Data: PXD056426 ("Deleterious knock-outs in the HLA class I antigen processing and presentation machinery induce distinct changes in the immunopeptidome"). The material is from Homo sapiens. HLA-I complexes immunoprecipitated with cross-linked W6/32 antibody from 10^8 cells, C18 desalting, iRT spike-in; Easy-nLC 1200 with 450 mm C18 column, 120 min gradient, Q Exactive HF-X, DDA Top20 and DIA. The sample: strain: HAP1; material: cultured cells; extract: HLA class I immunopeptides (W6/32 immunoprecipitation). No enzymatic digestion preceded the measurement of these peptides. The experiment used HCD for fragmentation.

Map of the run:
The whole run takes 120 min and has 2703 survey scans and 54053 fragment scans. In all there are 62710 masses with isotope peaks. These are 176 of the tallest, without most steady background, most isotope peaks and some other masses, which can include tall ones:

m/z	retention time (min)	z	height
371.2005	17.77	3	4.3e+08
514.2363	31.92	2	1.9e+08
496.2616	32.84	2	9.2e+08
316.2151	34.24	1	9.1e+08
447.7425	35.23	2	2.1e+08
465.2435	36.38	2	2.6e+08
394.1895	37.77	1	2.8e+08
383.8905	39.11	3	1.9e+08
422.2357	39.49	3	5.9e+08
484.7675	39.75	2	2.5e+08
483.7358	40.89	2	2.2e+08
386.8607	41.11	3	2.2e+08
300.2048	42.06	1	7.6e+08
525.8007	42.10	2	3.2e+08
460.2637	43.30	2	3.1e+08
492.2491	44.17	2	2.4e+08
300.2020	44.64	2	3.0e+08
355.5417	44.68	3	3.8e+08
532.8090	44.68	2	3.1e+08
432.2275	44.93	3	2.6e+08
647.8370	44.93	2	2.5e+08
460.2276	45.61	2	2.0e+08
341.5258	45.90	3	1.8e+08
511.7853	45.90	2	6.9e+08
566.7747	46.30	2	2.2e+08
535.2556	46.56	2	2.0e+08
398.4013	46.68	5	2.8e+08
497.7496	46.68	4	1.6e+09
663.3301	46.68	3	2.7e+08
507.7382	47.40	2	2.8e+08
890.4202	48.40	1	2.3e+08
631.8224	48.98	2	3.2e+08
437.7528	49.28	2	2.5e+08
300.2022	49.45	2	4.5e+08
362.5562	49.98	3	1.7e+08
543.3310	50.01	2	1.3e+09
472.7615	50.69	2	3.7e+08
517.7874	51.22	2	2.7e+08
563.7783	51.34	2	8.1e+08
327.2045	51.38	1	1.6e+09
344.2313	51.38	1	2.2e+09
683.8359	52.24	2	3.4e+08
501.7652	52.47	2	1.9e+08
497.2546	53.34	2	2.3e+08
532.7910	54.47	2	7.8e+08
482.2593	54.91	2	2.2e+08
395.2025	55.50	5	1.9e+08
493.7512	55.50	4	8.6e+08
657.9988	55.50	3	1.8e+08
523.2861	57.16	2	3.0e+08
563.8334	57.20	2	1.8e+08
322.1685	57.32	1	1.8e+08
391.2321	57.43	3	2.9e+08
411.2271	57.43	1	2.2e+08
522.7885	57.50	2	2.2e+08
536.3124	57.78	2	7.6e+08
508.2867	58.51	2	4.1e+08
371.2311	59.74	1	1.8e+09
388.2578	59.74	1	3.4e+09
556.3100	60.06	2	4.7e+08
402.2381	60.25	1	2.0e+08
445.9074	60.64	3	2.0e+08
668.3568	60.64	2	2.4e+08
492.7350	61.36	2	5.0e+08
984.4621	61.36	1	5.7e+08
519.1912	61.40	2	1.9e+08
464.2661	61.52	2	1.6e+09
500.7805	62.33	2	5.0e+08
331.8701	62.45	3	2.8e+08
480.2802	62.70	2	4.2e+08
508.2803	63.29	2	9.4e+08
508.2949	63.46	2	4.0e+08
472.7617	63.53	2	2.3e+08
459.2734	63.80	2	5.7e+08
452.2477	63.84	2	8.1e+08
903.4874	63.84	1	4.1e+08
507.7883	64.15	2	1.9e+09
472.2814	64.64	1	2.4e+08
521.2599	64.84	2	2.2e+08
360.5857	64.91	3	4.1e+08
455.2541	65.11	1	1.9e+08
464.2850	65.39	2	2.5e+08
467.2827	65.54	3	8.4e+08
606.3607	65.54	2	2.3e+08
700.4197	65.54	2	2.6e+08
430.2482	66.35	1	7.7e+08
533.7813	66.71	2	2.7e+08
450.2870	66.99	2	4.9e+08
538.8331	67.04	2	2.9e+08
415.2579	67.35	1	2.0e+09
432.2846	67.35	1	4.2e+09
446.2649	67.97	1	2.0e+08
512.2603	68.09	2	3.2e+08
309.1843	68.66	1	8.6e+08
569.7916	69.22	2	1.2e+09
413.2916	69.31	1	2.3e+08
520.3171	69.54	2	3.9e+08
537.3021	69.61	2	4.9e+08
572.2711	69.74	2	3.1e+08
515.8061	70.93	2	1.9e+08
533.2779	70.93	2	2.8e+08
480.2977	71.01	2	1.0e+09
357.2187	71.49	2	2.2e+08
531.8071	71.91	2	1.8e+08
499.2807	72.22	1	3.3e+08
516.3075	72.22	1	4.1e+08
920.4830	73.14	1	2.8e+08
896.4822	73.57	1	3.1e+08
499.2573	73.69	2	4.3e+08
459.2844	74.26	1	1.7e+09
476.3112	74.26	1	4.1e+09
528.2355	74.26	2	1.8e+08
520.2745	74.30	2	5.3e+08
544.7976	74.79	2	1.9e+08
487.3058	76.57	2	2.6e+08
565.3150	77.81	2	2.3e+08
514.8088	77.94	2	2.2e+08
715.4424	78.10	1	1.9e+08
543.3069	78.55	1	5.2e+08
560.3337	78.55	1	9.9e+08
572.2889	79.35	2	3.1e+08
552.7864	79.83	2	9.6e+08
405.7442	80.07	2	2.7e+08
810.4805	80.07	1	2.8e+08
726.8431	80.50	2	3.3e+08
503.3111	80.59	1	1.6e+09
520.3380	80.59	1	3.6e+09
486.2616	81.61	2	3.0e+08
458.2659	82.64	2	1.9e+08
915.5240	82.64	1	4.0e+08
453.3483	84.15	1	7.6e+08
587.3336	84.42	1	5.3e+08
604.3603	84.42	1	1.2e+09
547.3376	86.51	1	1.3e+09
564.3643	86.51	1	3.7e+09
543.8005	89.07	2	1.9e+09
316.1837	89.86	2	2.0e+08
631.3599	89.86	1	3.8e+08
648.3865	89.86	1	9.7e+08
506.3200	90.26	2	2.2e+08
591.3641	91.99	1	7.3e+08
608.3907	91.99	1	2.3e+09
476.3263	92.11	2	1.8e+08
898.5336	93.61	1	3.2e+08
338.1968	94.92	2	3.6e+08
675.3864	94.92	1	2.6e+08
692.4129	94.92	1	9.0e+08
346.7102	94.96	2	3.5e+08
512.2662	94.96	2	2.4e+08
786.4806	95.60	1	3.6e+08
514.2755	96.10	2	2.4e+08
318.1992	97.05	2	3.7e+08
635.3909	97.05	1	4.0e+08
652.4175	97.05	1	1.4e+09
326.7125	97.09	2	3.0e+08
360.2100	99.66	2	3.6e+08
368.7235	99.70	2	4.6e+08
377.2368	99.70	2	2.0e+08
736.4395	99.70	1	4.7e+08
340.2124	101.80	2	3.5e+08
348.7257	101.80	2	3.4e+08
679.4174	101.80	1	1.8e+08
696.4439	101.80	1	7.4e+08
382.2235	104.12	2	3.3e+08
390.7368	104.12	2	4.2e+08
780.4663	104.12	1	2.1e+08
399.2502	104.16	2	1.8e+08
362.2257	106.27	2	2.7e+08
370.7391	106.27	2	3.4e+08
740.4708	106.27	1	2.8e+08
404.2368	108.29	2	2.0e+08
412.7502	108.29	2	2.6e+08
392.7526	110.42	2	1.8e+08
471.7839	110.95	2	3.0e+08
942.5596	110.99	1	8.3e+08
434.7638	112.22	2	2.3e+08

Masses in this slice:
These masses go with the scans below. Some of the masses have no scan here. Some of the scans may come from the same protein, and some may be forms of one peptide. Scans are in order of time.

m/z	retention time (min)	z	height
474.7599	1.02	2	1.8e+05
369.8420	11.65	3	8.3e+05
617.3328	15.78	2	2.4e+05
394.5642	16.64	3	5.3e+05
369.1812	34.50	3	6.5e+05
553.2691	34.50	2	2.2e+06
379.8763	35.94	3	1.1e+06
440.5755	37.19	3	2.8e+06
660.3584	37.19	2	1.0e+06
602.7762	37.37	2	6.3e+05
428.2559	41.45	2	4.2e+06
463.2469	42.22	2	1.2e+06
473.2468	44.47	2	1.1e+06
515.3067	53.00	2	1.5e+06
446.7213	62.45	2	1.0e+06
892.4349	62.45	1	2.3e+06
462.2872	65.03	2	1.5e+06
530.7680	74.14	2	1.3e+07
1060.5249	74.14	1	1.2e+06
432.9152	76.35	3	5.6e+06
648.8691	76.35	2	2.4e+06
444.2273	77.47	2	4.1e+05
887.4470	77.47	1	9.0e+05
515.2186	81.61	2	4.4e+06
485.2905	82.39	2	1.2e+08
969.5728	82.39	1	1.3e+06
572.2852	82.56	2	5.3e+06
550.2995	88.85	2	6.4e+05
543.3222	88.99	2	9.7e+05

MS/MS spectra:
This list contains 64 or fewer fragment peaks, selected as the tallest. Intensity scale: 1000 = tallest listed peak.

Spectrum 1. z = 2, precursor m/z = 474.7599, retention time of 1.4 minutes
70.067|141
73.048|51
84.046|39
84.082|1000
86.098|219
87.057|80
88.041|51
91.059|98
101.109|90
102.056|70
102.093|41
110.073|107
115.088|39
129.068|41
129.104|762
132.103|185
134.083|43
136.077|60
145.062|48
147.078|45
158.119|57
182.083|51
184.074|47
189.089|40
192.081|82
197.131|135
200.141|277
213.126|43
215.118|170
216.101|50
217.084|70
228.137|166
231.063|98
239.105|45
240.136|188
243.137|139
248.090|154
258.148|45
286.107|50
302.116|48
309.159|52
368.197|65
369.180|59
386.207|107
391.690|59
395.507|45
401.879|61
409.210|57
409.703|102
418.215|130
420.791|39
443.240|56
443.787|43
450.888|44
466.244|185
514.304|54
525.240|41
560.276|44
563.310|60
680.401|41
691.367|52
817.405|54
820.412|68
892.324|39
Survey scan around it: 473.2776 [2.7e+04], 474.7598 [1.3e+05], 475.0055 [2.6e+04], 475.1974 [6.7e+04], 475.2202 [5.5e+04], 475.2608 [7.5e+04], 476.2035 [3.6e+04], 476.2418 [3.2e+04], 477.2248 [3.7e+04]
ID: KEQKSSEL - 0.95
Source protein: Leucine-rich repeat-containing protein 37B (LRRC37B, Q96QE4)
Ions assigned:
m/z 132.10: y1
m/z 563.31: y5
m/z 691.37: y6
m/z 820.41: y7
m/z 258.15: b2
m/z 386.21: b3
m/z 514.30: b4
m/z 817.41: b7
m/z 409.21: b7^2
m/z 243.14: y2-H2O
m/z 240.14: b2-H2O
m/z 368.20: b3-H2O
m/z 369.18: b3-NH3
m/z 101.11: a1
m/z 466.24: precursor-NH3^2
m/z 84.05: imm E-H2O
m/z 84.08: imm K-NH3
m/z 86.10: imm L/I
m/z 102.06: imm E

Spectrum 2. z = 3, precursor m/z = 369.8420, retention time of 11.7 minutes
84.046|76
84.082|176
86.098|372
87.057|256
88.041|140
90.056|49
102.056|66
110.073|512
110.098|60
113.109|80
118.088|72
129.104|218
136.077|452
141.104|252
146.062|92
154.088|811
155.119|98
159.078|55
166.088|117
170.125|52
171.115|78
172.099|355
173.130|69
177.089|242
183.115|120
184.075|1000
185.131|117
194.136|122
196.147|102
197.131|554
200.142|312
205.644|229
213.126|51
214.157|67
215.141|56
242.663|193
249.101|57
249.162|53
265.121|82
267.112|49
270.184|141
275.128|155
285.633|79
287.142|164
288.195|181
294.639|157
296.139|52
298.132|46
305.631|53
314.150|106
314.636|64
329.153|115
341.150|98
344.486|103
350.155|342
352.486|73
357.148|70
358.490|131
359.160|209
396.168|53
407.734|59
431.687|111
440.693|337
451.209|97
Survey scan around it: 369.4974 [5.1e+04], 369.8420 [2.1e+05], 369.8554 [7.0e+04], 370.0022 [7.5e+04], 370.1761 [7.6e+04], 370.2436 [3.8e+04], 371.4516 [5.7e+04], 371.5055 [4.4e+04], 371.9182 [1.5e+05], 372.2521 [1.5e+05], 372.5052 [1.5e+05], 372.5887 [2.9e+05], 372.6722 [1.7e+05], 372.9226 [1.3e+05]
ID: NLYEHHHSA - 0.99
Source protein: Lanosterol synthase (LSS, P48449)
Ions assigned:
m/z 90.06: y1
m/z 177.09: y2
m/z 314.15: y3
m/z 451.21: y4
m/z 294.64: y5^2
m/z 359.16: y6^2
m/z 440.69: y7^2
m/z 329.15: b5^2
m/z 159.08: y2-H2O
m/z 296.14: y3-H2O
m/z 285.63: y5-H2O^2
m/z 350.16: y6-H2O^2
m/z 431.69: y7-H2O^2
m/z 87.06: a1
m/z 200.14: a2
m/z 84.05: imm E-H2O
m/z 86.10: imm L/I
m/z 102.06: imm E
m/z 110.07: imm H
m/z 136.08: imm Y

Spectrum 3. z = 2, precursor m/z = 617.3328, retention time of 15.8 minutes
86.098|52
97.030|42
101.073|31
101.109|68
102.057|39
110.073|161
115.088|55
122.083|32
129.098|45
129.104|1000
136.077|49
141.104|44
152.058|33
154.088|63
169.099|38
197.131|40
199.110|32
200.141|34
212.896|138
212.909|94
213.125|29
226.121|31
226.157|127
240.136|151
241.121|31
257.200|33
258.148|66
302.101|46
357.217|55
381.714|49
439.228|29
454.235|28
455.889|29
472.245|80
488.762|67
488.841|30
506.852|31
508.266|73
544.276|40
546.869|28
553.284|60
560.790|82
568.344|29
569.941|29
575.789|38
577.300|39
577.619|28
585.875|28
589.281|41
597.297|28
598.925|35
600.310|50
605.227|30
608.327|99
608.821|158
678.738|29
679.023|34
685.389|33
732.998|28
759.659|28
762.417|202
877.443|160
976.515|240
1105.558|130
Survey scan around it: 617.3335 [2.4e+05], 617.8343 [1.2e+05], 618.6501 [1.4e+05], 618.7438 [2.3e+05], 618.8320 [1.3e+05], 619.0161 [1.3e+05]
ID: KEVDGKSRDSL - 0.99
Source protein: Nuclear RNA export factor 1 (NXF1, Q9UBU9)
Ions assigned:
m/z 577.30: y5
m/z 762.42: y7
m/z 381.71: y7^2
m/z 877.44: y8
m/z 439.23: y8^2
m/z 976.52: y9
m/z 488.76: y9^2
m/z 1105.56: y10
m/z 553.28: y10^2
m/z 258.15: b2
m/z 357.22: b3
m/z 472.25: b4
m/z 508.27: b9^2
m/z 544.28: y10-H2O^2
m/z 240.14: b2-H2O
m/z 241.12: b2-NH3
m/z 454.24: b4-H2O
m/z 101.11: a1
m/z 608.33: precursor-H2O^2
m/z 608.82: precursor-NH3^2
m/z 86.10: imm L/I
m/z 102.06: imm E

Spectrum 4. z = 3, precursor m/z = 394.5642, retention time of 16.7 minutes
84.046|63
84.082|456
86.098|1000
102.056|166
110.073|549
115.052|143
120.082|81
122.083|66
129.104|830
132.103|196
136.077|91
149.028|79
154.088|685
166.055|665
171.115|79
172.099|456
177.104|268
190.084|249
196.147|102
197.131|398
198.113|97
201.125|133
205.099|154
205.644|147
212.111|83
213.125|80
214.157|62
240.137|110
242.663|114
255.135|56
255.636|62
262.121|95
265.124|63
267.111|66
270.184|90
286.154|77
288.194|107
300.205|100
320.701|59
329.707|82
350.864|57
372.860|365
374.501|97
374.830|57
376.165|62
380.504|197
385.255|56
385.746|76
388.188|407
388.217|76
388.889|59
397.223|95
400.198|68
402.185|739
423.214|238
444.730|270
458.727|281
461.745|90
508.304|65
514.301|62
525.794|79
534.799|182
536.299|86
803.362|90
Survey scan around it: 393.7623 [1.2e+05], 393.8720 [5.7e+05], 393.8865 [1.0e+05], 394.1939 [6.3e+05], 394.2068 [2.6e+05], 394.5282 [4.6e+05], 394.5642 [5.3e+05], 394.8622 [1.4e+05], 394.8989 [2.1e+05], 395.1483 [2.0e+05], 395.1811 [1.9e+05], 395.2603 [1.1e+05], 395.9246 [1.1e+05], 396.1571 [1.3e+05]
ID: REHLKEEKL - 0.99
Source protein: Cysteine/serine-rich nuclear protein 2 (CSRNP2, Q9H175)
Ions assigned:
m/z 132.10: y1
m/z 286.15: b2
m/z 423.21: b3
m/z 212.11: b3^2
m/z 536.30: b4
m/z 397.22: b6^2
m/z 461.75: b7^2
m/z 525.79: b8^2
m/z 388.22: b6-H2O^2
m/z 508.30: a4
m/z 388.89: precursor-NH3^3
m/z 84.05: imm E-H2O
m/z 84.08: imm K-NH3
m/z 86.10: imm L/I
m/z 102.06: imm E
m/z 110.07: imm H

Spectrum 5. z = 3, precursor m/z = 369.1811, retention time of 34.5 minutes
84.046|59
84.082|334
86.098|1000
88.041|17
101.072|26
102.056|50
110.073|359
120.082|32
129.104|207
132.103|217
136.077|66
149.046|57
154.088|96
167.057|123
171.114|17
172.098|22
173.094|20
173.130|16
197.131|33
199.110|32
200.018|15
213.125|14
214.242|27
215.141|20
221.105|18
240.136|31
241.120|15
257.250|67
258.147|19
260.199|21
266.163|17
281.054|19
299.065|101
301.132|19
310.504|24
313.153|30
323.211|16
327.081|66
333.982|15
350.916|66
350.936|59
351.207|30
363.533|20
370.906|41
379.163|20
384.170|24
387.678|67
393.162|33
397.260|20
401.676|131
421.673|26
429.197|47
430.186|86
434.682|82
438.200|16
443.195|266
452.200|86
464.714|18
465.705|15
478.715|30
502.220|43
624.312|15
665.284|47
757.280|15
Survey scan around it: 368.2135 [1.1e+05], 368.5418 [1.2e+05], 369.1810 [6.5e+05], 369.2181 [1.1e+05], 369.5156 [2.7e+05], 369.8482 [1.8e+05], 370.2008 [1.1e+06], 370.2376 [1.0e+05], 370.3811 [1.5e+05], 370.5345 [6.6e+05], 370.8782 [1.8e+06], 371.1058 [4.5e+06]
ID: KEEDYHTAL - 0.99
Source protein: FYVE and coiled-coil domain-containing protein 1 (FYCO1, Q9BQS8)
Ions assigned:
m/z 132.10: y1
m/z 258.15: b2
m/z 502.22: b4
m/z 665.28: b5
m/z 401.68: b6^2
m/z 452.20: b7^2
m/z 240.14: b2-H2O
m/z 241.12: b2-NH3
m/z 393.16: b6-NH3^2
m/z 443.20: b7-H2O^2
m/z 478.72: b8-H2O^2
m/z 173.09: int. TA
m/z 301.13: int. YH
m/z 84.05: imm E-H2O
m/z 84.08: imm K-NH3
m/z 86.10: imm L/I
m/z 88.04: imm D
m/z 102.06: imm E
m/z 110.07: imm H
m/z 136.08: imm Y

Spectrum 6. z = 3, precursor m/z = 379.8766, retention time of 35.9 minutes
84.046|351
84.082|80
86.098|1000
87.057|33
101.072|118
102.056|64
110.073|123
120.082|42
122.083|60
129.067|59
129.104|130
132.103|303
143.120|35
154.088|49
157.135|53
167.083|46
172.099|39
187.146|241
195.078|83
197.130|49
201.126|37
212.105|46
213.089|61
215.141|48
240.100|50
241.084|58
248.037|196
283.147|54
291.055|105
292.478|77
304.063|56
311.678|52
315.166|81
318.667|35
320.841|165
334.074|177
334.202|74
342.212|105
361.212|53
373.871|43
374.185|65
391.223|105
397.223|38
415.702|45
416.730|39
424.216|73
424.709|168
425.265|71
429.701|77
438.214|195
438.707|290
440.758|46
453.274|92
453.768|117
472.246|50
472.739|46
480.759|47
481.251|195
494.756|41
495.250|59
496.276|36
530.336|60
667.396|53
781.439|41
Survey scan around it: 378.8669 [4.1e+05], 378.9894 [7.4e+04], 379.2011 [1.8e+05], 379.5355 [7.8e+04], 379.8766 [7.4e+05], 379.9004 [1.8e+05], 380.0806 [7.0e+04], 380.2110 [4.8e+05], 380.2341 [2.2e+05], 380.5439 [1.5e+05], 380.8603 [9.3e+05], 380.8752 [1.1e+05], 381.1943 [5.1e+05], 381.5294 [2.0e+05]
ID: QEVNHREIL - 0.99
Source protein: Cysteine/serine-rich nuclear protein 2 (CSRNP2, Q9H175)
Ions assigned:
m/z 132.10: y1
m/z 530.34: y4
m/z 667.40: y5
m/z 334.20: y5^2
m/z 781.44: y6
m/z 391.22: y6^2
m/z 440.76: y7^2
m/z 496.28: y8-H2O^2
m/z 240.10: b2-H2O
m/z 241.08: b2-NH3
m/z 374.19: b6-NH3^2
m/z 438.21: b7-H2O^2
m/z 438.71: b7-NH3^2
m/z 494.76: b8-H2O^2
m/z 495.25: b8-NH3^2
m/z 101.07: a1
m/z 373.87: precursor-H2O^3
m/z 84.05: imm E-H2O
m/z 86.10: imm L/I
m/z 87.06: imm N
m/z 102.06: imm E
m/z 110.07: imm H

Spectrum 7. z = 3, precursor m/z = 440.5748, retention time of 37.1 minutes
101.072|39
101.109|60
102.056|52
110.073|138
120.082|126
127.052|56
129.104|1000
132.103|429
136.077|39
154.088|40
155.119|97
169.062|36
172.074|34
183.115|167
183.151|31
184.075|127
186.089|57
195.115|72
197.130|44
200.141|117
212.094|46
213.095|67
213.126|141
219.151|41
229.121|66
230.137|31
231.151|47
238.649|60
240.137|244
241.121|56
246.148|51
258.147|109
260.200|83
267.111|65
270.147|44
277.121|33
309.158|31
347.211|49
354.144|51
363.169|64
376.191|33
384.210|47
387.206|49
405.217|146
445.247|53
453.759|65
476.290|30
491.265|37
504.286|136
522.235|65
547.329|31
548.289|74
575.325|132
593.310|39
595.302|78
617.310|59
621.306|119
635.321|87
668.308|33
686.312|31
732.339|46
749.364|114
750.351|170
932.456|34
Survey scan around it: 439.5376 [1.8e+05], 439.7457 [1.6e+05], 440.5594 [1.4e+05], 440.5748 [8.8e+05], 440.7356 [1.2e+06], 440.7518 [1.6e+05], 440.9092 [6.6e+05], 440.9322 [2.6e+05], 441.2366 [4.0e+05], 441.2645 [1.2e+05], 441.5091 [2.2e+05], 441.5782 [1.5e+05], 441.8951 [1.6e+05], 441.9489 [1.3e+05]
ID: KEFVAKEGQGNL - 0.99
Source protein: NEDD8-activating enzyme E1 regulatory subunit (NAE1, Q13564)
Ions assigned:
m/z 132.10: y1
m/z 246.15: y2
m/z 258.15: b2
m/z 405.22: b3
m/z 504.29: b4
m/z 575.33: b5
m/z 445.25: b8^2
m/z 229.12: y2-NH3
m/z 240.14: b2-H2O
m/z 241.12: b2-NH3
m/z 387.21: b3-H2O
m/z 101.11: a1
m/z 476.29: a4
m/z 547.33: a5
m/z 376.19: int. EFV
m/z 101.07: imm Q
m/z 102.06: imm E
m/z 120.08: imm F

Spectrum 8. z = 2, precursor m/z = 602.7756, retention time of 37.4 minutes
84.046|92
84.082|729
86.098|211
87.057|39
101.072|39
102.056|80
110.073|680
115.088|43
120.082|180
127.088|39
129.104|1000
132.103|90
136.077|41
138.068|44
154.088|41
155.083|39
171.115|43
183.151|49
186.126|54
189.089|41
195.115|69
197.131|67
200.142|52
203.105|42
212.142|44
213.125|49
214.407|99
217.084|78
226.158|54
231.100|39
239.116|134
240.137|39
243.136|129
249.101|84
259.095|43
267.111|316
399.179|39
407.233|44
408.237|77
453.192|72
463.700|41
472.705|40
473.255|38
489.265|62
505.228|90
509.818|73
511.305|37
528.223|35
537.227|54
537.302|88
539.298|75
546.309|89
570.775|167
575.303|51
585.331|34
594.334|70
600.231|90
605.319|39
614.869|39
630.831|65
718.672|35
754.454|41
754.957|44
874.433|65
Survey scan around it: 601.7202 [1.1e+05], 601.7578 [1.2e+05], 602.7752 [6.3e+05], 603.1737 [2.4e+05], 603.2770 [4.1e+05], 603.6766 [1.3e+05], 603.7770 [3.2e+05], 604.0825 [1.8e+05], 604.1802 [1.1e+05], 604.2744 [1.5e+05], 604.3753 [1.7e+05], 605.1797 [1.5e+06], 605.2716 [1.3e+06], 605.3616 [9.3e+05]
ID: HEWM(ox)KSEEL - 0.99
Source protein: Alpha/beta-tubulin-N-acetyltransferase 9 (NAT9, Q9BTE0)
Ions assigned:
m/z 132.10: y1
m/z 605.32: y5
m/z 267.11: b2
m/z 453.19: b3
m/z 600.23: b4
m/z 472.71: b7^2
m/z 537.23: b8^2
m/z 243.14: y2-H2O
m/z 874.43: y7-CH4SO
m/z 249.10: b2-H2O
m/z 399.18: b6-H2O^2
m/z 463.70: b7-H2O^2
m/z 528.22: b8-H2O^2
m/z 239.12: a2
m/z 570.78: precursor-CH4SO^2
m/z 84.05: imm E-H2O
m/z 84.08: imm K-NH3
m/z 86.10: imm L/I
m/z 102.06: imm E
m/z 110.07: imm H

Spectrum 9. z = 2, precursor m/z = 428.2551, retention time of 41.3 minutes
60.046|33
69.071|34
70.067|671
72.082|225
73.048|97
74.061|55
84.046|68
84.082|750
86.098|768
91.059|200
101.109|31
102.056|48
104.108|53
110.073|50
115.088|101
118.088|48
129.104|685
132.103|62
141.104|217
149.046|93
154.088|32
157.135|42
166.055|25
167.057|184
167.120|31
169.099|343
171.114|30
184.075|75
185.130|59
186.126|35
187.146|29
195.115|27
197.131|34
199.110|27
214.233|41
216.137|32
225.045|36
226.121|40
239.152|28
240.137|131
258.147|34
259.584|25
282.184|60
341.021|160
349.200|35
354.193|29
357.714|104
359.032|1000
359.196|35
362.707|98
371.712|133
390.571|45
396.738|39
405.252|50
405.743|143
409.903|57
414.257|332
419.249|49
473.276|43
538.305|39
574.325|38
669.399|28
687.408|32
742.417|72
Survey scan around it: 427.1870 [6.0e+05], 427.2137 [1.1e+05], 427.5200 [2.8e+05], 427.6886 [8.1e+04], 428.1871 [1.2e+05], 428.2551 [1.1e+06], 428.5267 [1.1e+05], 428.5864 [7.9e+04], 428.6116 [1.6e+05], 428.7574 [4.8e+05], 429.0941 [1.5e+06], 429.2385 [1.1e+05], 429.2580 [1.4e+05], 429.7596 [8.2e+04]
ID: unassigned

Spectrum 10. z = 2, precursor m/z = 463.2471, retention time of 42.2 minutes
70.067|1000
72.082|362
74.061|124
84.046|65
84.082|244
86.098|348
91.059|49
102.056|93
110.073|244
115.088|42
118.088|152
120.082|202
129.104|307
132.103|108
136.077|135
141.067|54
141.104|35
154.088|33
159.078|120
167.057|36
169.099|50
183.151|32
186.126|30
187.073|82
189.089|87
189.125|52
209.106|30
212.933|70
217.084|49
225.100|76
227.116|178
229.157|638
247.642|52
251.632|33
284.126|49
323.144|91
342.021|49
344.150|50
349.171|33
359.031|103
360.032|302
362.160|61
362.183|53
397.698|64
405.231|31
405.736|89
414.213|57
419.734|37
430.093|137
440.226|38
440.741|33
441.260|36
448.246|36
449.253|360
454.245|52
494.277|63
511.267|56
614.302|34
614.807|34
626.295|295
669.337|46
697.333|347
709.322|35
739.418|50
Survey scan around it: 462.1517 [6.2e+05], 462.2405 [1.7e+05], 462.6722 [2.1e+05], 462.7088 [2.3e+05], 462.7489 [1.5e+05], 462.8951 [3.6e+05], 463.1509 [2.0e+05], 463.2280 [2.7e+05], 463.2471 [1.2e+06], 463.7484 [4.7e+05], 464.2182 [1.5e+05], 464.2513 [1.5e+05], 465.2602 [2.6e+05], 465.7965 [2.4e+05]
ID: REPGADAPL - 0.99
Source protein: Rho guanine nucleotide exchange factor 1 (ARHGEF1, Q92888)
Ions assigned:
m/z 132.10: y1
m/z 229.16: y2
m/z 440.23: b4
m/z 511.27: b5
m/z 626.30: b6
m/z 697.33: b7
m/z 349.17: b7^2
m/z 397.70: b8^2
m/z 669.34: a7
m/z 454.25: precursor-H2O^2
m/z 284.13: int. EPG
m/z 70.07: imm P
m/z 84.05: imm E-H2O
m/z 86.10: imm L/I
m/z 102.06: imm E

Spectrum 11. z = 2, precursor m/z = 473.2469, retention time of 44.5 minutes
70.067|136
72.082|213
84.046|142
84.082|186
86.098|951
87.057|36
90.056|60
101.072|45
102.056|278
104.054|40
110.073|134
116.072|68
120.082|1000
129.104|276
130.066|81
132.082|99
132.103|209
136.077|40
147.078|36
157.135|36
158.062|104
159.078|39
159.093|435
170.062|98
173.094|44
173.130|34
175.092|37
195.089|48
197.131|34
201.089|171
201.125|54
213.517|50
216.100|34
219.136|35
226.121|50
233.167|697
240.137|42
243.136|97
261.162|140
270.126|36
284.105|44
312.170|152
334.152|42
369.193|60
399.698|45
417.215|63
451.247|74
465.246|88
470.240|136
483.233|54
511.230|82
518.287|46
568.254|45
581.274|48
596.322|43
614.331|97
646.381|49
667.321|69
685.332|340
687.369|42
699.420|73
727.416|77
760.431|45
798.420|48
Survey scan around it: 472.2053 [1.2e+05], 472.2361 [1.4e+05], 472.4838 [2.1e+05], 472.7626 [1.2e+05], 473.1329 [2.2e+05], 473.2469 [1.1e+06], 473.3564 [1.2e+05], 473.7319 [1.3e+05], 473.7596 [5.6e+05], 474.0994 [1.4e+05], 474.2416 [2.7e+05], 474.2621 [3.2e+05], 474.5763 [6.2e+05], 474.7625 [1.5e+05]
ID: FLSQTGHGV - 0.99
Source protein: F-BAR domain only protein 1 (FCHO1, O14526)
Ions assigned:
m/z 312.17: y3
m/z 369.19: y4
m/z 470.24: y5
m/z 685.33: y7
m/z 798.42: y8
m/z 261.16: b2
m/z 581.27: y6-NH3
m/z 667.32: y7-H2O
m/z 233.17: a2
m/z 159.08: int. TG
m/z 173.13: int. LS-CO
m/z 195.09: int. GH
m/z 201.13: int. LS
m/z 216.10: int. SQ
m/z 72.08: imm V
m/z 84.05: imm Q-NH3
m/z 86.10: imm L/I
m/z 101.07: imm Q
m/z 110.07: imm H
m/z 120.08: imm F

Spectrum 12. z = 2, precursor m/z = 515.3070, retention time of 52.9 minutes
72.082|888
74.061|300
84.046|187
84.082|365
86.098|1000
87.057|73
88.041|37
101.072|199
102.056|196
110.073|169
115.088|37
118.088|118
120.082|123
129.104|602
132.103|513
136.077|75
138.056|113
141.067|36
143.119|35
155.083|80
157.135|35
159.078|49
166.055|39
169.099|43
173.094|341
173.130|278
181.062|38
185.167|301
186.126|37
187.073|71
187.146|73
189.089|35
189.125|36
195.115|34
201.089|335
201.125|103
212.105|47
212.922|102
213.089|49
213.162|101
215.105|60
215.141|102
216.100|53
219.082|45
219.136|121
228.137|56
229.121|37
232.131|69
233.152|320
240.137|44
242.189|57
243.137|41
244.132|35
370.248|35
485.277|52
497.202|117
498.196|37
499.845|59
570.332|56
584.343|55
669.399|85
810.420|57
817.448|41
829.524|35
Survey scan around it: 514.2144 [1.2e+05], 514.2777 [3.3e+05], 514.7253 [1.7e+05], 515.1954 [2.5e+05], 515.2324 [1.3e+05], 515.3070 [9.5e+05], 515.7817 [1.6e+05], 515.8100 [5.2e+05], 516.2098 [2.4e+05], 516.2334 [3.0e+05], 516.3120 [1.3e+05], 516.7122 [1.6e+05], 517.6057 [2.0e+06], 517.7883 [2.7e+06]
ID: AELKQVQTL - 0.99
Source protein: Microtubule-actin cross-linking factor 1, isoforms 1/2/3/4/5 (MACF1, Q9UPN3)
Ions assigned:
m/z 132.10: y1
m/z 233.15: y2
m/z 829.52: y7
m/z 201.09: b2
m/z 570.33: b5
m/z 669.40: b6
m/z 215.14: y2-H2O
m/z 173.09: a2
m/z 228.14: int. QV
m/z 242.19: int. LK
m/z 243.14: int. EL
m/z 370.25: int. LKQ
m/z 72.08: imm V
m/z 74.06: imm T
m/z 84.05: imm E-H2O
m/z 84.08: imm K-NH3
m/z 86.10: imm L/I
m/z 101.07: imm Q
m/z 102.06: imm E

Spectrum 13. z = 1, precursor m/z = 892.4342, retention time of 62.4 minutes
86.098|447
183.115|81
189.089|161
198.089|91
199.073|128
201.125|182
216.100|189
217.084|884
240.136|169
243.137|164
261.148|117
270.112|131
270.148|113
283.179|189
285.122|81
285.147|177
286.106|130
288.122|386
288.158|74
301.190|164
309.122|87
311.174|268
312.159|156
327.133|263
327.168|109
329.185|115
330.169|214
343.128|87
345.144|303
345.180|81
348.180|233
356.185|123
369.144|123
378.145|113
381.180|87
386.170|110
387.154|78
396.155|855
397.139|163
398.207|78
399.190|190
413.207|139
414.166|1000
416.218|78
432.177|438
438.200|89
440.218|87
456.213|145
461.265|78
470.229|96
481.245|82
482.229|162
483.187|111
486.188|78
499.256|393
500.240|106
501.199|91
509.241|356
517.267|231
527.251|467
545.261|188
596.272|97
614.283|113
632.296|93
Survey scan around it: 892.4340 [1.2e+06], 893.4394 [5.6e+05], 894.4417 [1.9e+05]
ID: SEAGSISEL - 0.99
Source protein: Neuron navigator 1 (NAV1, Q8NEY1)
Ions assigned:
m/z 261.15: y2
m/z 348.18: y3
m/z 461.27: y4
m/z 217.08: b2
m/z 288.12: b3
m/z 345.14: b4
m/z 432.18: b5
m/z 545.26: b6
m/z 632.30: b7
m/z 243.14: y2-H2O
m/z 330.17: y3-H2O
m/z 327.13: b4-H2O
m/z 414.17: b5-H2O
m/z 527.25: b6-H2O
m/z 614.28: b7-H2O
m/z 189.09: a2
m/z 517.27: a6
m/z 183.12: int. SI-H2O
m/z 198.09: int. AGS-H2O
m/z 201.13: int. SI
m/z 216.10: int. AGS
m/z 270.15: int. SIS-H2O
m/z 288.16: int. SIS
m/z 329.19: int. AGSI
m/z 345.18: int. GSIS
m/z 86.10: imm L/I

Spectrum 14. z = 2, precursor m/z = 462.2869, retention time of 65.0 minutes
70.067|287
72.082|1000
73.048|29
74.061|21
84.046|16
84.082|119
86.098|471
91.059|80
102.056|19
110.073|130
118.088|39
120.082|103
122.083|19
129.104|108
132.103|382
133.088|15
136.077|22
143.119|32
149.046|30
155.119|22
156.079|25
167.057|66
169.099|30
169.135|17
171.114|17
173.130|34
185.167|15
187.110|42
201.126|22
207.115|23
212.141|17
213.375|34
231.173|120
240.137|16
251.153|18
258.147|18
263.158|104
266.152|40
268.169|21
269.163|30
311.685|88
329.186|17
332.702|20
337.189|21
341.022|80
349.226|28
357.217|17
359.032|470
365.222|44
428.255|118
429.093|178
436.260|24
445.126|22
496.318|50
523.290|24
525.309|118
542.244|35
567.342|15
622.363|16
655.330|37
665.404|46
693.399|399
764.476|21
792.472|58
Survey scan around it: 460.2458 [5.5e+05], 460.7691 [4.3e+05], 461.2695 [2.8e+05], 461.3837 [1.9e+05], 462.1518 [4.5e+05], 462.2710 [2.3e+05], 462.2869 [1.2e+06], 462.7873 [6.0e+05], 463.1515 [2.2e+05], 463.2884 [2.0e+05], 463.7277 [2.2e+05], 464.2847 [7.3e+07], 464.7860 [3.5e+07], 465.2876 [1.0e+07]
ID: KEVAPPAVL - 0.99
Source protein: Tyrosine-protein kinase JAK2 (JAK2, O60674)
Ions assigned:
m/z 132.10: y1
m/z 231.17: y2
m/z 496.32: y5
m/z 258.15: b2
m/z 357.22: b3
m/z 428.26: b4
m/z 525.31: b5
m/z 263.16: b5^2
m/z 622.36: b6
m/z 311.69: b6^2
m/z 693.40: b7
m/z 792.47: b8
m/z 240.14: b2-H2O
m/z 665.40: a7
m/z 764.48: a8
m/z 143.12: int. VA-CO
m/z 169.10: int. AP
m/z 171.11: int. VA
m/z 266.15: int. APP
m/z 268.17: int. VAP
m/z 337.19: int. APPA
m/z 365.22: int. VAPP
m/z 70.07: imm P
m/z 72.08: imm V
m/z 84.05: imm E-H2O
m/z 84.08: imm K-NH3
m/z 86.10: imm L/I
m/z 102.06: imm E

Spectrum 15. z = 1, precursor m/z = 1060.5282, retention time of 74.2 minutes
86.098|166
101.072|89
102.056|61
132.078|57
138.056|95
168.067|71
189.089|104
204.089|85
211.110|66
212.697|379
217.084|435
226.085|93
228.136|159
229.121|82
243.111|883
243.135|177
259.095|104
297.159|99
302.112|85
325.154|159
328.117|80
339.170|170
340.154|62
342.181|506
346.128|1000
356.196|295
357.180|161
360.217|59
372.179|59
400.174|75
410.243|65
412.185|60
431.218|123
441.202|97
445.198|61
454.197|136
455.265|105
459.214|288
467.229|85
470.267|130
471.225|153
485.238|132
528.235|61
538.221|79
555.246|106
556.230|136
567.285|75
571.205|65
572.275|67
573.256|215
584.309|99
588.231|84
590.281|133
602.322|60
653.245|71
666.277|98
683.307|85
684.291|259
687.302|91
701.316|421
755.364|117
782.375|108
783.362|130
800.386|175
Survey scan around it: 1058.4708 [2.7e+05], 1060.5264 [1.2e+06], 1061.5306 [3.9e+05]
ID: SEEINQVEL - 0.99
Source protein: SH3 domain-binding protein 5-like (SH3BP5L, Q7L8J4)
Ions assigned:
m/z 360.22: y3
m/z 602.32: y5
m/z 217.08: b2
m/z 346.13: b3
m/z 459.21: b4
m/z 573.26: b5
m/z 701.32: b6
m/z 800.39: b7
m/z 243.14: y2-H2O
m/z 470.27: y4-H2O
m/z 584.31: y5-H2O
m/z 441.20: b4-H2O
m/z 555.25: b5-H2O
m/z 556.23: b5-NH3
m/z 683.31: b6-H2O
m/z 684.29: b6-NH3
m/z 782.38: b7-H2O
m/z 783.36: b7-NH3
m/z 189.09: a2
m/z 431.22: a4
m/z 211.11: int. VE-H2O
m/z 228.14: int. IN
m/z 229.12: int. VE
m/z 243.11: int. NQ
m/z 259.10: int. EE
m/z 339.17: int. EIN-H2O
m/z 342.18: int. NQV
m/z 356.20: int. INQ
m/z 357.18: int. EIN
m/z 372.18: int. EEI
m/z 455.27: int. INQV
m/z 471.23: int. NQVE
m/z 485.24: int. EINQ
m/z 86.10: imm L/I
m/z 101.07: imm Q
m/z 102.06: imm E

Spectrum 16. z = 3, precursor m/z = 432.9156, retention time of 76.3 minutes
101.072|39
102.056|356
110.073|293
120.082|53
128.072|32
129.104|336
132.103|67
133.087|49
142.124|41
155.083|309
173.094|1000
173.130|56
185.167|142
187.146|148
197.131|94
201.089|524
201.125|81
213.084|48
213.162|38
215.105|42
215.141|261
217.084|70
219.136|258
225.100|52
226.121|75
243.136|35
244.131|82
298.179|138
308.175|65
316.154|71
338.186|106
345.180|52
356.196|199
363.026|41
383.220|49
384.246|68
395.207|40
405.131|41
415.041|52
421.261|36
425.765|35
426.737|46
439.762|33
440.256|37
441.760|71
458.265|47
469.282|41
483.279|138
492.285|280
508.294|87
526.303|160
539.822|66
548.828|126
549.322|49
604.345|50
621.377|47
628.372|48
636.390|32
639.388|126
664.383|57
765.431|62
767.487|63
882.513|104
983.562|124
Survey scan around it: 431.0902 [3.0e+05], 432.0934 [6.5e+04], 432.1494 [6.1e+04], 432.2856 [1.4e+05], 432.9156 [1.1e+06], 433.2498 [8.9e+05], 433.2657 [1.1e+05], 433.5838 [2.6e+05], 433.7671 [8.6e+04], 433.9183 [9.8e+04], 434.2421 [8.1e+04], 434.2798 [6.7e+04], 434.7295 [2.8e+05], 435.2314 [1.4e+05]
ID: AEITDKLGLHSL - 0.99
Source protein: ADP-ribosylation factor 1 (ARF1, P84077) (or a close relative)
Ions assigned:
m/z 132.10: y1
m/z 219.14: y2
m/z 356.20: y3
m/z 469.28: y4
m/z 526.30: y5
m/z 639.39: y6
m/z 767.49: y7
m/z 384.25: y7^2
m/z 882.51: y8
m/z 441.76: y8^2
m/z 983.56: y9
m/z 492.29: y9^2
m/z 548.83: y10^2
m/z 201.09: b2
m/z 201.13: y2-H2O
m/z 338.19: y3-H2O
m/z 508.29: y5-H2O
m/z 621.38: y6-H2O
m/z 483.28: y9-H2O^2
m/z 539.82: y10-H2O^2
m/z 604.35: y11-H2O^2
m/z 173.09: a2
m/z 187.15: int. IT-CO
m/z 197.13: int. IT-H2O
m/z 215.14: int. IT
m/z 217.08: int. TD
m/z 225.10: int. HS
m/z 243.14: int. EI
m/z 244.13: int. DK
m/z 308.18: int. GLH
m/z 345.18: int. TDK
m/z 395.21: int. GLHS
m/z 421.26: int. LGLH
m/z 458.27: int. ITDK
m/z 102.06: imm E
m/z 110.07: imm H
m/z 549.32: y10^2 13C

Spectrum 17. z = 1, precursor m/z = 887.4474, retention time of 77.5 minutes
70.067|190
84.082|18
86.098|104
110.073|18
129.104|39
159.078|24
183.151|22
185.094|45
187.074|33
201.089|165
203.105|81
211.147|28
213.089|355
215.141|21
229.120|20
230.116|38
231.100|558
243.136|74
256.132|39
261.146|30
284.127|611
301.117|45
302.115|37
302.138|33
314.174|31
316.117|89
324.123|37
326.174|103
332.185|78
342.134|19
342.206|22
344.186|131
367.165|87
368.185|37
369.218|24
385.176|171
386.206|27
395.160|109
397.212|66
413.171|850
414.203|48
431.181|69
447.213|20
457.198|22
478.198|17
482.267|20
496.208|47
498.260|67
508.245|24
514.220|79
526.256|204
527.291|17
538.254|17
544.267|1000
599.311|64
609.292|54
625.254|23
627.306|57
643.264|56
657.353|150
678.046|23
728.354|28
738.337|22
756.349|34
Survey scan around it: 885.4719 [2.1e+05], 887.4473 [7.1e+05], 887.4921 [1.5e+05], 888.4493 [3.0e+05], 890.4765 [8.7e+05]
ID: TELPDAEL - 0.99
Source protein: Cullin-5 (CUL5, Q93034)
Ions assigned:
m/z 261.15: y2
m/z 332.19: y3
m/z 447.21: y4
m/z 544.27: y5
m/z 657.35: y6
m/z 231.10: b2
m/z 344.19: b3
m/z 627.31: b6
m/z 756.35: b7
m/z 243.14: y2-H2O
m/z 314.17: y3-H2O
m/z 526.26: y5-H2O
m/z 538.25: b5-H2O
m/z 609.29: b6-H2O
m/z 738.34: b7-H2O
m/z 203.11: a2
m/z 599.31: a6
m/z 728.35: a7
m/z 159.08: int. DA-CO
m/z 183.15: int. LP-CO
m/z 185.09: int. PD-CO
m/z 187.07: int. DA
m/z 201.09: int. AE
m/z 211.15: int. LP
m/z 213.09: int. PD
m/z 284.13: int. PDA
m/z 316.12: int. DAE
m/z 326.17: int. LPD
m/z 397.21: int. LPDA
m/z 413.17: int. PDAE
m/z 70.07: imm P
m/z 86.10: imm L/I

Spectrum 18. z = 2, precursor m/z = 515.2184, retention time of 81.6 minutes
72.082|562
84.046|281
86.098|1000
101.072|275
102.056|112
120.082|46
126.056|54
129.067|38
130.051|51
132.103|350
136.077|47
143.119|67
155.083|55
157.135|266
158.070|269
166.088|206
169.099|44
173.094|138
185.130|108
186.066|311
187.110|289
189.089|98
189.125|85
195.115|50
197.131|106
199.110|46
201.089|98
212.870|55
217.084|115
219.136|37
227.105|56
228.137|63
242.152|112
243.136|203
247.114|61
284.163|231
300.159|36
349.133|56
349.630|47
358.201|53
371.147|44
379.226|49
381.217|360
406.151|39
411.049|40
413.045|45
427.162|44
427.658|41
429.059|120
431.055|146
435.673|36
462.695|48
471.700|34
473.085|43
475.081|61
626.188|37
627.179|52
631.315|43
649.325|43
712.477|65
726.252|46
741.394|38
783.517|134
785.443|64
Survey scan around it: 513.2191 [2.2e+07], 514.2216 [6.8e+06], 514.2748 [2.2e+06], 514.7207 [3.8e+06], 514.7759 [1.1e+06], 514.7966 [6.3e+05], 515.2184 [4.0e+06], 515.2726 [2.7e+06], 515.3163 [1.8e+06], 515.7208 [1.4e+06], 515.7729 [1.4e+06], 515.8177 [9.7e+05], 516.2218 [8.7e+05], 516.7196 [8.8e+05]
ID: no reliable match

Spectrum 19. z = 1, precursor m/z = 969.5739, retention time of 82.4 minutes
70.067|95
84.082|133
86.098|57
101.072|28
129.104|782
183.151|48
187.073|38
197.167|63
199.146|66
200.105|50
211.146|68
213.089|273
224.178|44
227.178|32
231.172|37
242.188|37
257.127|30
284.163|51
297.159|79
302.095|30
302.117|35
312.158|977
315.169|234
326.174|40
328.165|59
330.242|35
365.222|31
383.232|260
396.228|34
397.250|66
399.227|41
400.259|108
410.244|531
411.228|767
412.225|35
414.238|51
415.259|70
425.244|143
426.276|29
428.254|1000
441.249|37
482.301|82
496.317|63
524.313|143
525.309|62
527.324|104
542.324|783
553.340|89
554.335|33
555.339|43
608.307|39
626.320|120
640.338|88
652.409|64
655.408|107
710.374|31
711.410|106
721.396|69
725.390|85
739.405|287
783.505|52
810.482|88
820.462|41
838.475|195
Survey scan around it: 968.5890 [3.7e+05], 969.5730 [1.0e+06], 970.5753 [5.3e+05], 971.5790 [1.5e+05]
ID: GEKLPDVVL - 0.99
Source protein: DNA-directed RNA polymerase III subunit RPC7 (POLR3G, O15318)
Ions assigned:
m/z 231.17: y2
m/z 330.24: y3
m/z 542.32: y5
m/z 655.41: y6
m/z 783.51: y7
m/z 187.07: b2
m/z 315.17: b3
m/z 428.25: b4
m/z 525.31: b5
m/z 640.34: b6
m/z 739.41: b7
m/z 838.48: b8
m/z 524.31: y5-H2O
m/z 410.24: b4-H2O
m/z 411.23: b4-NH3
m/z 721.40: b7-H2O
m/z 820.46: b8-H2O
m/z 400.26: a4
m/z 711.41: a7
m/z 810.48: a8
m/z 183.15: int. LP-CO
m/z 199.15: int. VV
m/z 211.15: int. LP
m/z 213.09: int. PD
m/z 242.19: int. KL
m/z 312.16: int. PDV
m/z 326.17: int. LPD
m/z 425.24: int. LPDV
m/z 70.07: imm P
m/z 84.08: imm K-NH3
m/z 86.10: imm L/I
m/z 412.23: b4-NH3 13C

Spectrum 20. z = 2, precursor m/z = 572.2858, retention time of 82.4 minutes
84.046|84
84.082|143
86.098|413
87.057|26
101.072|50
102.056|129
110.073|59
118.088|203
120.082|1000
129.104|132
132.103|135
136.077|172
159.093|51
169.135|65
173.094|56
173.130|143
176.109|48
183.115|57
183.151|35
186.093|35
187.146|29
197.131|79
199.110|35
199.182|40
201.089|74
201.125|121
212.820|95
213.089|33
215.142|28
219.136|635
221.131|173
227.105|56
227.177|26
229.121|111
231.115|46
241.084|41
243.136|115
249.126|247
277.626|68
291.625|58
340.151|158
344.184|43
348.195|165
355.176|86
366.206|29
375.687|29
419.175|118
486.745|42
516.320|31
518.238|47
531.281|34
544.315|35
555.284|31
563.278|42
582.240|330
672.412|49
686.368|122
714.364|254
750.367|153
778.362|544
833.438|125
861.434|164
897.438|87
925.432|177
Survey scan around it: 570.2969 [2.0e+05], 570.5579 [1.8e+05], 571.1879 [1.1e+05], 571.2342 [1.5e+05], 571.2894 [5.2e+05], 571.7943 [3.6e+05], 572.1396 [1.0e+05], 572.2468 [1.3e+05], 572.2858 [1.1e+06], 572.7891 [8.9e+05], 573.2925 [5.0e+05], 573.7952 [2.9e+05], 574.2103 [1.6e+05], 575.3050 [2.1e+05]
ID: RM(ox)DYPVFTV - 0.99
Source protein: Protein sel-1 homolog 3 (SEL1L3, Q68CR1)
Ions assigned:
m/z 118.09: y1
m/z 219.14: y2
m/z 366.21: y3
m/z 419.18: b3
m/z 582.24: b4
m/z 291.63: b4^2
m/z 340.15: b5^2
m/z 778.36: b6
m/z 925.43: b7
m/z 201.13: y2-H2O
m/z 348.20: y3-H2O
m/z 544.32: y5-H2O
m/z 355.18: b3-CH4SO
m/z 518.24: b4-CH4SO
m/z 714.36: b6-CH4SO
m/z 861.43: b7-CH4SO
m/z 750.37: a6
m/z 897.44: a7
m/z 563.28: precursor-H2O^2
m/z 169.14: int. PV-CO
m/z 197.13: int. PV
m/z 221.13: int. FT-CO
m/z 231.12: int. FT-H2O
m/z 249.13: int. FT
m/z 120.08: imm F
m/z 136.08: imm Y

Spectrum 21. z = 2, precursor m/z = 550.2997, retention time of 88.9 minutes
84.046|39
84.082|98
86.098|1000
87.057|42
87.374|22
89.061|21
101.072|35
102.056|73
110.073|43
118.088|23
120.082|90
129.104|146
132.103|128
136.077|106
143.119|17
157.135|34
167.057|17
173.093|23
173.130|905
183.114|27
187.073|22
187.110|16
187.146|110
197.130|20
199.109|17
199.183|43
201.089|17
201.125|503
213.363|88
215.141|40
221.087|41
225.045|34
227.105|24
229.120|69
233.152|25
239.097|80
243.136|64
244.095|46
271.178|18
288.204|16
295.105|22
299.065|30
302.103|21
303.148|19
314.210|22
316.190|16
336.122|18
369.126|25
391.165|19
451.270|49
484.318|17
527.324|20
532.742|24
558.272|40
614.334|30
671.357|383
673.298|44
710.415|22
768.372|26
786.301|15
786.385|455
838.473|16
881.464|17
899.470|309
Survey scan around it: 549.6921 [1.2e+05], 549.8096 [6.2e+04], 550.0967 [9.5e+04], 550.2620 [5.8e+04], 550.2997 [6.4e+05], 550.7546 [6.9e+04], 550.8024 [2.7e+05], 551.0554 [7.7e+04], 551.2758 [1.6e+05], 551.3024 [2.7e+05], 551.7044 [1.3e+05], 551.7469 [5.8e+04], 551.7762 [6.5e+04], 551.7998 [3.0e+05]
ID: SLIDGYYRL - 0.99
Source protein: Tyrosine-protein kinase JAK2 (JAK2, O60674)
Ions assigned:
m/z 132.10: y1
m/z 288.20: y2
m/z 451.27: y3
m/z 614.33: y4
m/z 671.36: y5
m/z 786.39: y6
m/z 899.47: y7
m/z 201.13: b2
m/z 314.21: b3
m/z 271.18: y2-NH3
m/z 768.37: y6-H2O
m/z 881.46: y7-H2O
m/z 183.11: b2-H2O
m/z 173.13: a2
m/z 229.12: int. ID
m/z 336.12: int. DGY
m/z 86.10: imm L/I
m/z 136.08: imm Y

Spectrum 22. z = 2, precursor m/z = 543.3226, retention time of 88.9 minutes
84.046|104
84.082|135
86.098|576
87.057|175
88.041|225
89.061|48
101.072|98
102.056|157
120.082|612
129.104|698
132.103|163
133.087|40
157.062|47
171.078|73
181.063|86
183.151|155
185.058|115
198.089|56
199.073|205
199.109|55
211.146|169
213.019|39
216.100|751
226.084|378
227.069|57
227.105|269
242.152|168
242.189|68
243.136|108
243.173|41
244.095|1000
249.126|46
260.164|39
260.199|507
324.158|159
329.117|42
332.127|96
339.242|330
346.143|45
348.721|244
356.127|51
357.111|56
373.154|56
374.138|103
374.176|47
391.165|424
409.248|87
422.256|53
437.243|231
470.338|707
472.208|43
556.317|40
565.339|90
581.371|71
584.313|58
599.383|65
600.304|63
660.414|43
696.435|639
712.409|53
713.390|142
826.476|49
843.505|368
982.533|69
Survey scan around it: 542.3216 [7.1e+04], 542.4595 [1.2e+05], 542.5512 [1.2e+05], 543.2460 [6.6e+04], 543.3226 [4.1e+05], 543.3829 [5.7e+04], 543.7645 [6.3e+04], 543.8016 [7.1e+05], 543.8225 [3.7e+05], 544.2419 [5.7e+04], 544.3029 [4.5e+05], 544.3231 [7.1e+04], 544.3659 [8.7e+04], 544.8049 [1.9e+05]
ID: LENDKILQI - 0.55; KLDDQILQL - 0.30; other - 0.15
More than one sequence is compatible with the scan.
Ions assigned (first sequence):
m/z 132.10: y1
m/z 260.16: y2
m/z 843.51: y7
m/z 422.26: y7^2
m/z 243.14: b2
m/z 472.21: b4
m/z 600.30: b5
m/z 713.39: b6
m/z 826.48: b7
m/z 242.15: y2-H2O
m/z 84.05: imm E-H2O
m/z 84.08: imm K-NH3
m/z 86.10: imm L/I
m/z 87.06: imm N
m/z 88.04: imm D
m/z 101.07: imm Q
m/z 102.06: imm E
Probably co-isolated: NEFPEPIKL [z=2] - b2 244.10, y2 260.20, b3 391.17, y4 470.34, y5 599.38, y6 696.44

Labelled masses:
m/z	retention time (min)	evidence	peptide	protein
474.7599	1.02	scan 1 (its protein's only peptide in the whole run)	KEQKSSEL	LRRC37B (rests on one peptide)
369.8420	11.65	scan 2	NLYEHHHSA	LSS
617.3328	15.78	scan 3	KEVDGKSRDSL	NXF1
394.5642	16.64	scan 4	REHLKEEKL	CSRNP2
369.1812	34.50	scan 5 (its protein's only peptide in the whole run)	KEEDYHTAL	FYCO1 (rests on one peptide)
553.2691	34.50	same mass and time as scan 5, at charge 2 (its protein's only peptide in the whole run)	KEEDYHTAL	FYCO1 (rests on one peptide)
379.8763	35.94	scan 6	QEVNHREIL	CSRNP2
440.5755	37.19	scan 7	KEFVAKEGQGNL	NAE1
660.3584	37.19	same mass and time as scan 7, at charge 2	KEFVAKEGQGNL	NAE1
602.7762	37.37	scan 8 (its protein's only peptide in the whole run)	HEWM(ox)KSEEL	NAT9 (rests on one peptide)
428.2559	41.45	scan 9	unassigned	-
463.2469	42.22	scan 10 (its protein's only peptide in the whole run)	REPGADAPL	ARHGEF1 (rests on one peptide)
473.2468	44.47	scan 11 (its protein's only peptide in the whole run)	FLSQTGHGV	FCHO1 (rests on one peptide)
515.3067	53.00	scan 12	AELKQVQTL	MACF1
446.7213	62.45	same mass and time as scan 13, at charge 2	SEAGSISEL	NAV1
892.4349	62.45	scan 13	SEAGSISEL	NAV1
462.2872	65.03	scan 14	KEVAPPAVL	JAK2
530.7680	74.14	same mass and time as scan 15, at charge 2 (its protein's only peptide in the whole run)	SEEINQVEL	SH3BP5L (rests on one peptide)
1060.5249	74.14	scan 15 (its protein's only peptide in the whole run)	SEEINQVEL	SH3BP5L (rests on one peptide)
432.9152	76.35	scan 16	AEITDKLGLHSL	ARF1 (or a close relative)
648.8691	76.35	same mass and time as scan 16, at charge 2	AEITDKLGLHSL	ARF1 (or a close relative)
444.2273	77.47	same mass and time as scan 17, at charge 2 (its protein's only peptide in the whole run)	TELPDAEL	CUL5 (rests on one peptide)
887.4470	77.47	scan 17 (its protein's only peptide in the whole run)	TELPDAEL	CUL5 (rests on one peptide)
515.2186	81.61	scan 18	unassigned	-
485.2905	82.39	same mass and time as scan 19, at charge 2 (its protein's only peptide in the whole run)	GEKLPDVVL	POLR3G (rests on one peptide)
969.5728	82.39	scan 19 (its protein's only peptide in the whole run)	GEKLPDVVL	POLR3G (rests on one peptide)
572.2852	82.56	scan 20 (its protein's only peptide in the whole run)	RM(ox)DYPVFTV	SEL1L3 (rests on one peptide)
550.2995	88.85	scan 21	SLIDGYYRL	JAK2
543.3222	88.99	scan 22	LENDKILQI (uncertain)	-

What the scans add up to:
- Scans 4 and 6: 2 peptides of Cysteine/serine-rich nuclear protein 2 (CSRNP2, Q9H175). These scans cover residues 114-131 of its 543 residues.
- Scans 14 and 21: 2 peptides of Tyrosine-protein kinase JAK2 (JAK2, O60674). These scans cover residues 367-375 and 385-393 of its 1132 residues.